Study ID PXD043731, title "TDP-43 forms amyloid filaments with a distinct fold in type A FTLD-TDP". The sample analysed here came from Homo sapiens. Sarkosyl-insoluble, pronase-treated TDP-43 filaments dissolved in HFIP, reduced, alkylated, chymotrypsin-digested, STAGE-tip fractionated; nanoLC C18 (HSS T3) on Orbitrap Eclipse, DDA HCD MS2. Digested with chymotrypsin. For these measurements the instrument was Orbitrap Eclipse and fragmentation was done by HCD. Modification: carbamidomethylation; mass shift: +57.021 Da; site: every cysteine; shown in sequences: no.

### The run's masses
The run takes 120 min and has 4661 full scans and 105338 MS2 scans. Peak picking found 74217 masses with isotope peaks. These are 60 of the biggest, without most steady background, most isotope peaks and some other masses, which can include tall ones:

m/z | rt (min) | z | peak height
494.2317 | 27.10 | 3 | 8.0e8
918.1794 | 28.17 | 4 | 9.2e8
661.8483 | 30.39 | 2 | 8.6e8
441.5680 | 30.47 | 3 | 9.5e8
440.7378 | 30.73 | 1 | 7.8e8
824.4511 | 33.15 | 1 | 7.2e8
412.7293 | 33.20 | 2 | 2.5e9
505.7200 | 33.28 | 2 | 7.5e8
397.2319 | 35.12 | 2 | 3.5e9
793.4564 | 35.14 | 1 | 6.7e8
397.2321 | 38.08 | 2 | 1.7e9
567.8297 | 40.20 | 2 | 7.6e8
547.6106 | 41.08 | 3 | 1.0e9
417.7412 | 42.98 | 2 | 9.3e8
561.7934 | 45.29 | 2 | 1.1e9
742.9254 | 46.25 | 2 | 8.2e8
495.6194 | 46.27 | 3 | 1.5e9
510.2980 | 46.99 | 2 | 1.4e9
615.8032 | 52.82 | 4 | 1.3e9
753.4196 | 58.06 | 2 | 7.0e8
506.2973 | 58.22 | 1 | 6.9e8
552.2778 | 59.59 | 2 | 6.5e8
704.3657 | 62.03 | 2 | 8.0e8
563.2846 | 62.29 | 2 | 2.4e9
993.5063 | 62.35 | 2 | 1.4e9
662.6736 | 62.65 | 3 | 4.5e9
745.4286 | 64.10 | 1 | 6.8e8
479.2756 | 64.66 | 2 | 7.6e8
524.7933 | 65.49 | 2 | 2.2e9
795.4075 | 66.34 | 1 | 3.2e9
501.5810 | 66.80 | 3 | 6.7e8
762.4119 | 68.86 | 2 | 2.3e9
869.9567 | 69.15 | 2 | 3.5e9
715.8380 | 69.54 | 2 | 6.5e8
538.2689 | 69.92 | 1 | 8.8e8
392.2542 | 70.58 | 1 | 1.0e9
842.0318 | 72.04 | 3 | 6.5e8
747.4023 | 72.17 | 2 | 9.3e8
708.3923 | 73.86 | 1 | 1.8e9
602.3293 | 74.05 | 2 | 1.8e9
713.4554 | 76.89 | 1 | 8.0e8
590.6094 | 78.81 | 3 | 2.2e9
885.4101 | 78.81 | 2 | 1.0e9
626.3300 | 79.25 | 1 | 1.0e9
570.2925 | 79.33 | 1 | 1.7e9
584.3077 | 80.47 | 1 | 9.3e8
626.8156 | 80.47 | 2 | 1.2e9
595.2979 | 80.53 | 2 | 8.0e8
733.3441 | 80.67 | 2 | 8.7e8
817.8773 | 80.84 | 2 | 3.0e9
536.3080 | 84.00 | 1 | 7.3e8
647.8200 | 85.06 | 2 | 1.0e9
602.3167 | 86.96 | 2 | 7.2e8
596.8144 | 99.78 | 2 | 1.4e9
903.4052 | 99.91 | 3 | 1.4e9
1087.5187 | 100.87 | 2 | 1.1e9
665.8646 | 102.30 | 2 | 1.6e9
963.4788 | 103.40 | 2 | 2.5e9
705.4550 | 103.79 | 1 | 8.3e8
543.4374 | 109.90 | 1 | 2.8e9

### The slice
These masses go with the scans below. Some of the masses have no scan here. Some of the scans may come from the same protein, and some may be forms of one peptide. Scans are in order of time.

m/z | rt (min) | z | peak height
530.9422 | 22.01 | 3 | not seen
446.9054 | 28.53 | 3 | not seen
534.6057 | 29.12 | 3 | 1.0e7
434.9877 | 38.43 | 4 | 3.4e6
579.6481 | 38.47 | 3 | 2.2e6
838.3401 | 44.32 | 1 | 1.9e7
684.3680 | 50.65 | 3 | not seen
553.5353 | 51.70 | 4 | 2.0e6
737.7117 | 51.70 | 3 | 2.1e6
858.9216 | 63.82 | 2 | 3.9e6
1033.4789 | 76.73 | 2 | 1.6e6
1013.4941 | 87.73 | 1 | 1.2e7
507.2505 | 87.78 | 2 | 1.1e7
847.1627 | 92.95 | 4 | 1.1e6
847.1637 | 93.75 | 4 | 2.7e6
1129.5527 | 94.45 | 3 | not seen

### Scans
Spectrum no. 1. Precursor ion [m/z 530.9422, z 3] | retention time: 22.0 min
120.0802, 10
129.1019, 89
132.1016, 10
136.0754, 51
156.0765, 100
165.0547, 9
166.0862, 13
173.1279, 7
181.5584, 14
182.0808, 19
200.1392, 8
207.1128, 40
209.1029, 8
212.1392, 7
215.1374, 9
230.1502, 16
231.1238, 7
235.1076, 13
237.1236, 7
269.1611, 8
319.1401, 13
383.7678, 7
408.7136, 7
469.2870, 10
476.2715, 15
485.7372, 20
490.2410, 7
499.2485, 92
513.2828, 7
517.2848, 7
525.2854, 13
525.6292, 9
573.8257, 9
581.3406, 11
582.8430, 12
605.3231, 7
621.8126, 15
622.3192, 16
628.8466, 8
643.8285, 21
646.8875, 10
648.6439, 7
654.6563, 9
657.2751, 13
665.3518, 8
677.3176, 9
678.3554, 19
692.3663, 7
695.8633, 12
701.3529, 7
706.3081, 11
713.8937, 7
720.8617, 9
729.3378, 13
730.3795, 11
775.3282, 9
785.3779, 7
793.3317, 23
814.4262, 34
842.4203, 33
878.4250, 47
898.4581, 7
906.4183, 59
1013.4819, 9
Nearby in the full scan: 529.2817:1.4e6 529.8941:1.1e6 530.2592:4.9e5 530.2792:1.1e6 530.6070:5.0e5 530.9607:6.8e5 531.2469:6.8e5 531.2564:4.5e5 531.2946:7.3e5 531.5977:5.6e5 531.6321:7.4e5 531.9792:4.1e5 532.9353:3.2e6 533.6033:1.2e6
Possible sequences:
1. AYITKDLKSNHHY with an M+1 precursor (secure, 99%)
Marked peaks: 136.08 immonium Y, 182.08 y1, 207.11 a2, 235.11 b2, 319.14 y2, 621.81 y10^2+, 622.32 y10^2+ iso1, 657.28 y5, 678.36 y11^2+, 692.37 b6, 695.86 b12-H2O^2+, 785.38 y6, 898.46 y7, 1013.48 y8

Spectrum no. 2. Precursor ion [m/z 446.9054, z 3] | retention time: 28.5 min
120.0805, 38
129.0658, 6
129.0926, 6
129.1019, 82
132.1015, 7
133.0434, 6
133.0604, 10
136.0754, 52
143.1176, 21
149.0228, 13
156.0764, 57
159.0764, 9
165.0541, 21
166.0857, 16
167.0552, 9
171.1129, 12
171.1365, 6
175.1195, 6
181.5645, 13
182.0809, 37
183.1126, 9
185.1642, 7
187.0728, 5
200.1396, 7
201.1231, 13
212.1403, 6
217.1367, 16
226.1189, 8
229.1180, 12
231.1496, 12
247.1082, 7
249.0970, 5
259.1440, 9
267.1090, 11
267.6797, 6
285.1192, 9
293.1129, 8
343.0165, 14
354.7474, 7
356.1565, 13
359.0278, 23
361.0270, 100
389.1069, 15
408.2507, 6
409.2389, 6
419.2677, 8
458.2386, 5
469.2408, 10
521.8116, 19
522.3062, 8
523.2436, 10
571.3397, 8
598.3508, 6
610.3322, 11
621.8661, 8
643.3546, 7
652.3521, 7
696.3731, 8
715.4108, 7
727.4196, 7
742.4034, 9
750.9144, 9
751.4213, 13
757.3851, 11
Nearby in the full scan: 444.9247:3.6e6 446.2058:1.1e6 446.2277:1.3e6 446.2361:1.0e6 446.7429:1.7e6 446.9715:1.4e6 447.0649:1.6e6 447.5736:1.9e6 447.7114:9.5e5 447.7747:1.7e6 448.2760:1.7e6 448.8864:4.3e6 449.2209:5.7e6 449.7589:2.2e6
Possible sequences:
1. IDATNKNIIAEH (secure, 99%)
Marked peaks: 156.08 y1, 201.12 a2, 226.12 y4-H2O^2+, 229.12 b2, 267.11 y2-H2O, 285.12 y2, 356.16 y3, 469.24 y4, 696.37 y6, 757.39 b7

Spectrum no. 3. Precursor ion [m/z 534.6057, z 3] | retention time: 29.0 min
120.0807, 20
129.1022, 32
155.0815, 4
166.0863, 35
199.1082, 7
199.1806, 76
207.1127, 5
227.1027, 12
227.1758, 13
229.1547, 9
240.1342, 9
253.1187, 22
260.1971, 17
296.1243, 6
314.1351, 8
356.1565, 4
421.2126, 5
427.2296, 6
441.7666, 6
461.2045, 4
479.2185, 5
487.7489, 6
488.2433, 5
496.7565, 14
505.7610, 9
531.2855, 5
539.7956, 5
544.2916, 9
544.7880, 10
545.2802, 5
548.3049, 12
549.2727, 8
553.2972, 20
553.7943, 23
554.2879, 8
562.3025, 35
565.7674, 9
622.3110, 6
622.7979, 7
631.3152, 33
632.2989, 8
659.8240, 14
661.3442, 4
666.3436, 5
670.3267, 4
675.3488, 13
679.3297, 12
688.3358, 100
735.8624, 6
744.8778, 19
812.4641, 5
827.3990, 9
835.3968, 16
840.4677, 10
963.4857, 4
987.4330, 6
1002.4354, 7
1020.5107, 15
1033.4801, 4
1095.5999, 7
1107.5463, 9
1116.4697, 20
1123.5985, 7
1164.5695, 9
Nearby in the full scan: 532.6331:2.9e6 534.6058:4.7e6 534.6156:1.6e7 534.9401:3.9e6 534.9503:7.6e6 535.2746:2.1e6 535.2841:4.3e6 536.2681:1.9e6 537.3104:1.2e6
Possible sequences:
1. QARKGGHSSTLPESF (probable, 90%)
Marked peaks: 120.08 immonium F, 166.09 y1, 253.12 y2, 296.12 int(PES-H2O), 314.14 int(PES), 461.20 y4-H2O, 479.22 y4, 496.76 b10-H2O^2+, 505.76 b10^2+, 553.30 b11-H2O^2+, 553.79 b11-NH3^2+, 562.30 b11^2+, 666.34 b13-H2O^2+, 675.35 b13^2+, 1095.60 a11, 1123.60 b11
Probable second peptide in the scan: IIGGPGSGKGTQCEKL [z=3] - 227.18 b2, 260.20 y2, 549.27 y4, 835.40 y7, 1020.51 y9, 1107.55 y10, 1164.57 y11

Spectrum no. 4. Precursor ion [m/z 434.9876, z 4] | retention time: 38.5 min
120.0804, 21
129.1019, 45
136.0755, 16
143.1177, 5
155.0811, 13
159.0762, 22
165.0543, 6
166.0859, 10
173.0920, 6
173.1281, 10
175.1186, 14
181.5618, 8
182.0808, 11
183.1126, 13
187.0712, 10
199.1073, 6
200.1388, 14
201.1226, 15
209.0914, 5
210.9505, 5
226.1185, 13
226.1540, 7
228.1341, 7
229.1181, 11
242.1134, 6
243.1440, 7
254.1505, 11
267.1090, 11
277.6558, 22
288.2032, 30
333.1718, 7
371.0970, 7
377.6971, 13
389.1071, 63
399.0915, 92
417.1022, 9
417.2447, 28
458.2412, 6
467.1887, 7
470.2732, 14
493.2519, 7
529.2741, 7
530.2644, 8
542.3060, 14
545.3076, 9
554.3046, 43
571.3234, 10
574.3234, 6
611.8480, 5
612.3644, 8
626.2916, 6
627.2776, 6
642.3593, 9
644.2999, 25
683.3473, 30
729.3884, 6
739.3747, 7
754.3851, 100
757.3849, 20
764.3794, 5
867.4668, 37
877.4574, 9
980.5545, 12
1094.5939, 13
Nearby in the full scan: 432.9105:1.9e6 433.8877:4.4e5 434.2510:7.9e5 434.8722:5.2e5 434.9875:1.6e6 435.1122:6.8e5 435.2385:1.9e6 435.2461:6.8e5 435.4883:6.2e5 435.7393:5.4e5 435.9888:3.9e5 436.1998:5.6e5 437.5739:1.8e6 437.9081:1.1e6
Against scan 2, this peptide measures about 398.23 Da heavier. Recurring here: that scan's b2 and b7. Shifted by that mass: scan 2's y1 to 554.30 (y4 here), y2 to 683.35 (y5 here), y3 to 754.39 (y6 here), y4 to 867.47 (y7 here), y6 to 1094.59 (y9 here).
Possible sequences:
1. IDATNKNIIAEHEIR (secure, 99%)
Marked peaks: 175.12 y1, 201.12 a2, 229.12 b2, 277.66 y4^2+, 288.20 y2, 333.17 y5-H2O^2+, 377.70 y6^2+, 417.24 y3, 467.19 int(AEHE), 470.27 int(NKNI), 554.30 y4, 611.85 y10^2+, 683.35 y5, 729.39 a7, 739.37 b7-H2O, 754.39 y6, 757.38 b7, 867.47 y7, 980.55 y8, 1094.59 y9

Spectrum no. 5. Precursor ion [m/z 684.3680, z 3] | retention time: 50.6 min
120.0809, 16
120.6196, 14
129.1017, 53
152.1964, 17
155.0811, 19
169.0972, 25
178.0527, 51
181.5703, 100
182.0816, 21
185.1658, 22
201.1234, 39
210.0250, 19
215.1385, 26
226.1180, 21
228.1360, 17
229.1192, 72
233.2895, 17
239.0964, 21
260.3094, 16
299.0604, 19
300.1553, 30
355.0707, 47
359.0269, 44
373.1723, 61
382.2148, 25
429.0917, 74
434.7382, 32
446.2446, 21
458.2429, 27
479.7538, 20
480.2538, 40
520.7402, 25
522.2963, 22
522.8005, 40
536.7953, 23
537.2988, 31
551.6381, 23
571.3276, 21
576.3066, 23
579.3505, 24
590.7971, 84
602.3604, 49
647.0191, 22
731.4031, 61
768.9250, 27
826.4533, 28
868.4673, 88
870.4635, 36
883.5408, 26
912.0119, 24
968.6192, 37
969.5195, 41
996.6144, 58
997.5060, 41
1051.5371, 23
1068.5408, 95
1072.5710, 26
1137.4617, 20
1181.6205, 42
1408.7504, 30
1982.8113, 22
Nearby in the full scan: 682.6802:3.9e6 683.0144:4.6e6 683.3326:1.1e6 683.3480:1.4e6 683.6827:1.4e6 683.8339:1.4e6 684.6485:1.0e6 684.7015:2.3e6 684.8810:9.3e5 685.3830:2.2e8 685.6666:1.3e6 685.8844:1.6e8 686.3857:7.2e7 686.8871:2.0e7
Relative to scan 4, this peptide measures about 314.16 Da heavier. The peaks in common include scan 4's b2. Shifted by that mass, divided by the ion's charge: scan 4's y2 to 602.36 (y5 here), y3 to 731.40 (y6 here), y4 to 868.47 (y7 here), y4^2+ to 434.74 (y7^2+ here), y5 to 997.51 (y8 here).
Possible sequences:
1. IDATNKNIIAEHEIRNIS (secure, 99%)
Marked peaks: 201.12 a2, 229.12 b2, 300.16 b3, 434.74 y7^2+, 602.36 y5, 731.40 y6, 768.93 y13^2+, 868.47 y7, 870.46 b8, 997.51 y8, 1068.54 y9, 1181.62 y10, 1408.75 y12

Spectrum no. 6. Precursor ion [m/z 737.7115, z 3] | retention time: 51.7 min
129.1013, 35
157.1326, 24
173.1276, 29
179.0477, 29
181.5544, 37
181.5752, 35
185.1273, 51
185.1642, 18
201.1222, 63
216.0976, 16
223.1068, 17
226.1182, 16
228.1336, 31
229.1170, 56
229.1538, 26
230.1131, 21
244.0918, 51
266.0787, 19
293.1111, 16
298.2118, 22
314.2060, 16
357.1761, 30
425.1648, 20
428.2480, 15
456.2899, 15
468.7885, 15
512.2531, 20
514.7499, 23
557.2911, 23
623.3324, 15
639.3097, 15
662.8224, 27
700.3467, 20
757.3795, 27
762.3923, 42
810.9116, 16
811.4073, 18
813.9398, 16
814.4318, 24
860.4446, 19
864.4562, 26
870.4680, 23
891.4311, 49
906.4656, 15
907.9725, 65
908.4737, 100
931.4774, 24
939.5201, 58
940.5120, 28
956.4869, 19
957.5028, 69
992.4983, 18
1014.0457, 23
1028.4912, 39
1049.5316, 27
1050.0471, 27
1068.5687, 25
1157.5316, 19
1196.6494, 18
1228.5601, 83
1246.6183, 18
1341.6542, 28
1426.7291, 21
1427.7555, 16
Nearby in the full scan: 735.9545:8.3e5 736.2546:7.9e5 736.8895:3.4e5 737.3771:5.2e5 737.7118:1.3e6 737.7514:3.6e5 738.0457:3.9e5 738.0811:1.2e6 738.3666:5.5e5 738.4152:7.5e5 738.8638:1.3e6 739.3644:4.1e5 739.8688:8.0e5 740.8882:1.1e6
Against scan 5, this peptide measures about 160.03 Da heavier. The peaks in common include that scan's b2 and b8. Shifted by that mass, divided by the ion's charge: scan 5's y5 to 762.39 (y6 here), y6 to 891.43 (y7 here), y7 to 1028.49 (y8 here), y7^2+ to 514.75 (y8^2+ here), y8 to 1157.53 (y9 here).
Possible sequences:
1. IDATNKNIIAEHEIRNISC (secure, 99%)
Marked peaks: 179.05 y1, 201.12 a2, 229.12 b2, 266.08 y2, 298.21 int(IIA), 514.75 y8^2+, 662.82 y11-NH3^2+, 757.38 b7, 762.39 y6, 870.47 b8, 891.43 y7, 907.97 b16-H2O^2+, 908.47 b16-NH3^2+, 956.49 y16^2+, 1028.49 y8, 1049.53 y18^2+, 1157.53 y9, 1228.56 y10, 1341.65 y11

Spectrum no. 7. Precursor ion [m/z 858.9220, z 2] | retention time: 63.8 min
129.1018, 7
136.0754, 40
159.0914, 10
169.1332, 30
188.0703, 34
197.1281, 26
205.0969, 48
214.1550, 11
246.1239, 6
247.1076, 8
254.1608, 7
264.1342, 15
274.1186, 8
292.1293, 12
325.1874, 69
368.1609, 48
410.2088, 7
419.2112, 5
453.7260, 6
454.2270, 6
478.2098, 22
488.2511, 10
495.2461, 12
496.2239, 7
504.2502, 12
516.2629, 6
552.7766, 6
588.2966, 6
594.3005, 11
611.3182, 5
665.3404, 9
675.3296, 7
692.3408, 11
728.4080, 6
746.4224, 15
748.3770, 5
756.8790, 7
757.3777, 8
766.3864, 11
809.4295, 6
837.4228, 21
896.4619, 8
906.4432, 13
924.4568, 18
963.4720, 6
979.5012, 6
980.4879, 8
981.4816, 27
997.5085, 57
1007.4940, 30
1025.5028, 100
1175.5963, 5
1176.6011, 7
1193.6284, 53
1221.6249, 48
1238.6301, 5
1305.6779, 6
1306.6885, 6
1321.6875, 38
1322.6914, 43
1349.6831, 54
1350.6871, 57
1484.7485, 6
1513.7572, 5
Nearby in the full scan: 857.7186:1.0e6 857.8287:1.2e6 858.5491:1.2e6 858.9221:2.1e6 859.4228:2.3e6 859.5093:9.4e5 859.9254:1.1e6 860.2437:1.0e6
Possible sequences:
1. RPPNEATASTPVQYW (secure, 99%)
Marked peaks: 136.08 immonium Y, 159.09 immonium W, 169.13 int(PV-CO), 197.13 int(PV), 205.10 y1, 254.16 b2, 264.13 int(QY-CO), 292.13 int(QY), 325.19 int(PVQ), 368.16 y2, 410.21 b8-H2O^2+, 419.21 b8^2+, 453.73 b9-H2O^2+, 454.23 b9-H2O^2+ iso1, 478.21 y3-H2O, 488.25 int(PVQY), 496.22 y3, 504.25 b10-H2O^2+, 552.78 b11-H2O^2+, 594.30 b5, 611.32 b12^2+, 665.34 b6, 692.34 y5, 748.38 b7-H2O, 756.88 b14^2+, 757.38 b14^2+ iso1, 766.39 b7, 809.43 a8, 837.42 b8, 896.46 a9, 906.44 b9-H2O, 924.46 b9, 997.51 a10, 1007.49 b10-H2O, 1025.50 b10, 1193.63 a12, 1221.62 b12, 1321.69 a13, 1322.69 a13 iso1, 1349.68 b13, 1350.69 b13 iso1

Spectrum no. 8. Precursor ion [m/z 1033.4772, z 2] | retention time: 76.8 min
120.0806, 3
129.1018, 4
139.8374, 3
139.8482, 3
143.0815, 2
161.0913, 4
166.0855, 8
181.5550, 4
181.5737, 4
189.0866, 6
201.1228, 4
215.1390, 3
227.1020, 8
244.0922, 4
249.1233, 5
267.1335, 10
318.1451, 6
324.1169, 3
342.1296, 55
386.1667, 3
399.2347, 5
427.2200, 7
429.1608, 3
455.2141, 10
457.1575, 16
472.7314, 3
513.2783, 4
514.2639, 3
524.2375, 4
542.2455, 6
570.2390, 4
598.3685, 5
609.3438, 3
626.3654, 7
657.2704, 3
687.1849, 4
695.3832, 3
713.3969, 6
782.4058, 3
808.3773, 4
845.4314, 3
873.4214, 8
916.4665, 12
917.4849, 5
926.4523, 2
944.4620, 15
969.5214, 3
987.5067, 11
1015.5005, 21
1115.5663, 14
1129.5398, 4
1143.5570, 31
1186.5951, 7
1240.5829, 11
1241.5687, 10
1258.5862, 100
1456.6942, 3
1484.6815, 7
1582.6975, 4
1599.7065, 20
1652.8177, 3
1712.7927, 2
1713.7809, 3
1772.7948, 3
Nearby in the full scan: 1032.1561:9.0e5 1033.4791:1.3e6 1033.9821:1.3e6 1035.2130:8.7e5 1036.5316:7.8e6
Possible sequences:
1. EIRNISCAAQDPEDLSTF (secure, 99%)
Marked peaks: 120.08 immonium F, 143.08 int(AA), 161.09 int(ST-CO), 166.09 y1, 189.09 int(ST), 201.12 int(IS), 215.14 a2, 227.10 int(PE), 244.09 int(QD), 249.12 y2-H2O, 267.13 y2, 324.12 int(DPE-H2O), 342.13 int(DPE), 386.17 int(AAQD), 399.23 b3, 455.21 int(PEDL), 457.16 int(DPED), 513.28 b4, 542.25 int(PEDLS), 598.37 a5, 626.37 b5, 695.38 b6-H2O, 713.40 b6, 808.38 y7, 845.43 a7, 873.42 b7, 916.47 a8, 926.45 b8-H2O, 944.46 b8, 987.51 a9, 1015.50 b9, 1115.57 a10, 1143.56 b10, 1240.58 b11-H2O, 1241.57 b11-NH3, 1258.59 b11, 1456.69 a13, 1484.68 b13, 1599.71 b14, 1712.79 b15

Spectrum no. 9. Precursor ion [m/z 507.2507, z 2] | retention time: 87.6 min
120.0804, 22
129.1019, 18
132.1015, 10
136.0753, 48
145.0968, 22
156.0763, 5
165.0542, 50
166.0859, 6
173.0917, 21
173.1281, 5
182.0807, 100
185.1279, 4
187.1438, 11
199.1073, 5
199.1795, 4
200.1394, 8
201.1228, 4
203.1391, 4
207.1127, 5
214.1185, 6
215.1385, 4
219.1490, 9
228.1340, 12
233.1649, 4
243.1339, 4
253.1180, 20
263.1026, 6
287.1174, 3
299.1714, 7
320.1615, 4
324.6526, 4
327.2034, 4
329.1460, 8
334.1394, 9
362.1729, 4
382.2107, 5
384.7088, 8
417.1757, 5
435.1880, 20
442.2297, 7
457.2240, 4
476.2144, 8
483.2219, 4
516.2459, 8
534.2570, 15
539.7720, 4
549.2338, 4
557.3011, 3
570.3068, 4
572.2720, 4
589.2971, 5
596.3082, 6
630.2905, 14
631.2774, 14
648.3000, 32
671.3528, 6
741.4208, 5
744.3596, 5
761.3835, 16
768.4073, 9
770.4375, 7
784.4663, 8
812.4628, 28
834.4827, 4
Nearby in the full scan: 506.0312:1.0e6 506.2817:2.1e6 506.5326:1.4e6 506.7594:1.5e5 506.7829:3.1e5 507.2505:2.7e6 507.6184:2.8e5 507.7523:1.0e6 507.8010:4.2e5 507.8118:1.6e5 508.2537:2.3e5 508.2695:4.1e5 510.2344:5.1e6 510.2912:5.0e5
Possible sequences:
1. TAFDVNLAY (secure, 98%)
Marked peaks: 120.08 immonium F, 136.08 immonium Y, 145.10 a2, 173.09 b2, 182.08 y1, 185.13 int(LA), 200.14 int(NL-CO), 214.12 int(VN), 228.13 int(NL), 253.12 y2, 263.10 int(FD), 299.17 int(NLA), 320.16 b3, 327.20 int(VNL), 329.15 int(DVN), 334.14 int(AFD), 362.17 int(FDV), 417.18 b4-H2O, 435.19 b4, 442.23 int(DVNL), 476.21 int(FDVN), 516.25 b5-H2O, 534.26 b5, 630.29 b6-H2O, 631.28 b6-NH3, 648.30 b6, 744.36 b7-NH3, 761.38 b7

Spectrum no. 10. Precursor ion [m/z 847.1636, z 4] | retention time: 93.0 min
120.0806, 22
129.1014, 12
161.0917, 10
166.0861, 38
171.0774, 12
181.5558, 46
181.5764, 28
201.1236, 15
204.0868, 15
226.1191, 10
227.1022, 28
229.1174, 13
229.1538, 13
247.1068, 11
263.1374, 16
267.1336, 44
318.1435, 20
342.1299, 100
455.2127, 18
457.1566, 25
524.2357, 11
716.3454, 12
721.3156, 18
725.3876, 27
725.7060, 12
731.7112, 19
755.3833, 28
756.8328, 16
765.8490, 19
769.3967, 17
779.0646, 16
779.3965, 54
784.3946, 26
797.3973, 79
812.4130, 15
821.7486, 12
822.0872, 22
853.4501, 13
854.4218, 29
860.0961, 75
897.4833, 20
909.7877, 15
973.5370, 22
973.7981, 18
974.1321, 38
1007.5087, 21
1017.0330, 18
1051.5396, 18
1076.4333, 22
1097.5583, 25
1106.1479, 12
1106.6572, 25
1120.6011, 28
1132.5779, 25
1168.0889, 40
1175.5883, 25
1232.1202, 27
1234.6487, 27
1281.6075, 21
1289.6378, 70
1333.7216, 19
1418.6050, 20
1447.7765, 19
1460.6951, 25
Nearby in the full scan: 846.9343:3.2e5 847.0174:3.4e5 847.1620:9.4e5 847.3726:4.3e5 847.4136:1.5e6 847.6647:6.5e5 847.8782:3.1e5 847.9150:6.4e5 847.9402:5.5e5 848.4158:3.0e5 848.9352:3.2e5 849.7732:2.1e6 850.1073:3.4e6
Possible sequences:
1. IDATNKNIIAEHEIRNISCAAQDPEDLSTF (probable, 90%)
Marked peaks: 120.08 immonium F, 166.09 y1, 201.12 a2, 229.12 b2, 267.13 y2, 342.13 int(DPE), 455.21 int(PEDL), 457.16 int(DPED), 731.71 b19^3+, 755.38 b20^3+, 779.06 b21^3+, 821.75 b22^3+, 822.09 b22^3+ iso1, 853.45 b8-NH3, 860.10 b23^3+, 973.54 b17^2+, 973.80 b26^3+, 974.13 b26^3+ iso1, 1017.03 b18^2+, 1132.58 b20^2+, 1168.09 b21^2+, 1232.12 b22^2+, 1289.64 b23^2+

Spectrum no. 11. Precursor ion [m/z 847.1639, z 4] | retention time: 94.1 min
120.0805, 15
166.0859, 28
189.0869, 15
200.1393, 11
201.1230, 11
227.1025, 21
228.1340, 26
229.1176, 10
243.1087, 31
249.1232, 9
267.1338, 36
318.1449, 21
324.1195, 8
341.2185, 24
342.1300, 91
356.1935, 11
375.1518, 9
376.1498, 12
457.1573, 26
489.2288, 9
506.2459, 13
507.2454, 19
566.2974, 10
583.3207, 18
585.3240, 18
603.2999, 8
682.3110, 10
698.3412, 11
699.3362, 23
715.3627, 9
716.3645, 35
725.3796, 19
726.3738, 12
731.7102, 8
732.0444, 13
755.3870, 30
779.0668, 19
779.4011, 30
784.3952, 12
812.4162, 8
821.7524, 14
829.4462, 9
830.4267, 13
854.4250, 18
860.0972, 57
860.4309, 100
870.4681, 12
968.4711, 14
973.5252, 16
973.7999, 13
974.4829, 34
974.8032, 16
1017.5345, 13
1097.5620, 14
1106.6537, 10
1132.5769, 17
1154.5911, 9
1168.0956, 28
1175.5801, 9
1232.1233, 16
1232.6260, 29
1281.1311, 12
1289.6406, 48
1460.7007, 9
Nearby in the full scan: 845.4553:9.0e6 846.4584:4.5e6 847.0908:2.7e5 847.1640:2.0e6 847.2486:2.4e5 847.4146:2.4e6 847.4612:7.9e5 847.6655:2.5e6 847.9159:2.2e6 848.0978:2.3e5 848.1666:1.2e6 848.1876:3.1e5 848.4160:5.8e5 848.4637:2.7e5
The same precursor as scan 10. Recurring here: that scan's b21^3+, b22^2+, b22^3+, b23^2+, b23^3+, b26^3+, y1 and y2.
Possible sequences:
1. IDATNKNIIAEHEIRNISCAAQDPEDLSTF (probable, 90%)
Marked peaks: 120.08 immonium F, 166.09 y1, 201.12 a2, 229.12 b2, 249.12 y2-H2O, 267.13 y2, 324.12 int(DPE-H2O), 341.22 int(NII), 342.13 int(DPE), 457.16 int(DPED), 583.32 b11-H2O^2+, 716.36 b13-H2O^2+, 731.71 b19^3+, 732.04 b19^3+ iso1, 755.39 b20^3+, 779.07 b21^3+, 779.40 b21^3+ iso1, 821.75 b22^3+, 860.10 b23^3+, 860.43 b23^3+ iso1, 870.47 b8, 973.53 b17^2+, 973.80 b26^3+, 1132.58 b20^2+, 1168.10 b21^2+, 1232.12 b22^2+, 1232.63 b22^2+ iso1, 1281.13 b23-NH3^2+, 1289.64 b23^2+

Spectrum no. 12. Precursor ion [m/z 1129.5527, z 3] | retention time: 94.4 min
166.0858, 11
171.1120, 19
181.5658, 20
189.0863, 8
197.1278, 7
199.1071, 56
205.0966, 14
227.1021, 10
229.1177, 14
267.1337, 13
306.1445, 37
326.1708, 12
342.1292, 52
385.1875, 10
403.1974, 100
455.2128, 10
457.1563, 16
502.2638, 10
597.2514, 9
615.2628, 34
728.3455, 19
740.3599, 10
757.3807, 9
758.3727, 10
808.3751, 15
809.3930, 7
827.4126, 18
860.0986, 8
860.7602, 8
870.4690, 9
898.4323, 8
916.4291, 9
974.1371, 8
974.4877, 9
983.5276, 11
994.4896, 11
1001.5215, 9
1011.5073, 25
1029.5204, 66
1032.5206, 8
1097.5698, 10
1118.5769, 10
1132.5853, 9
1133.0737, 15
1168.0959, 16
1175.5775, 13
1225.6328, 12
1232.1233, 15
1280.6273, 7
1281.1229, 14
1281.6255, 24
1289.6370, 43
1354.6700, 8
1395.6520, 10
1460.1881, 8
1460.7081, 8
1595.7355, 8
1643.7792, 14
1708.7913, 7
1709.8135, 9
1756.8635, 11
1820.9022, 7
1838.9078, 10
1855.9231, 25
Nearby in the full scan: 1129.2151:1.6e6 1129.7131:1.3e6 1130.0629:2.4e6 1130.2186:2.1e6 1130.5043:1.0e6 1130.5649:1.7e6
Possible sequences:
1. IDATNKNIIAEHEIRNISCAAQDPEDLSTF with an M+1 precursor (probable, 90%)
Marked peaks: 166.09 y1, 229.12 b2, 267.13 y2, 740.36 b7-NH3, 757.38 b7, 808.38 y7, 870.47 b8, 1132.59 b20^2+, 1168.10 b21^2+, 1232.12 b22^2+, 1280.63 b23-H2O^2+, 1281.12 b23-NH3^2+, 1281.63 b23-NH3^2+ iso1, 1289.64 b23^2+, 1460.19 b26^2+

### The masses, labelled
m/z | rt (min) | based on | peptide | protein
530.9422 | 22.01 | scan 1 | AYITKDLKSNHHY with an M+1 precursor | ANKS1B
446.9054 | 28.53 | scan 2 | IDATNKNIIAEH | ANKS1B
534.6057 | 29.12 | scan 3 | QARKGGHSSTLPESF | ANKS1B
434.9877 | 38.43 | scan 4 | IDATNKNIIAEHEIR | ANKS1B
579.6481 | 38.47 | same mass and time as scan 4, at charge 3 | IDATNKNIIAEHEIR | ANKS1B
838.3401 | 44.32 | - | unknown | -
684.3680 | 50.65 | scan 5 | IDATNKNIIAEHEIRNIS | ANKS1B
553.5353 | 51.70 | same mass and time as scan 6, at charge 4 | IDATNKNIIAEHEIRNISC | ANKS1B
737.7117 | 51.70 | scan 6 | IDATNKNIIAEHEIRNISC | ANKS1B
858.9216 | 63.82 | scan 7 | RPPNEATASTPVQYW | ANKS1B
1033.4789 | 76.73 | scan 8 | EIRNISCAAQDPEDLSTF | ANKS1B
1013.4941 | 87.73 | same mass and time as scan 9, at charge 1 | TAFDVNLAY | ANKS1B
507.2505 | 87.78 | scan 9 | TAFDVNLAY | ANKS1B
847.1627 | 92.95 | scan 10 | IDATNKNIIAEHEIRNISCAAQDPEDLSTF | ANKS1B
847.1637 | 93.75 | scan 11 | IDATNKNIIAEHEIRNISCAAQDPEDLSTF | ANKS1B
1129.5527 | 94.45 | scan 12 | IDATNKNIIAEHEIRNISCAAQDPEDLSTF with an M+1 precursor | ANKS1B

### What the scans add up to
- Scans 1, 2, 3, 4, 5, 6, 7, 8, 9, 10, 11 and 12: 10 peptides of Ankyrin repeat and sterile alpha motif domain-containing protein 1B (ANKS1B, Q7Z6G8). These scans cover residues 1034-1048, 1117-1159, 1164-1172 and 1191-1205 of its 1248 residues.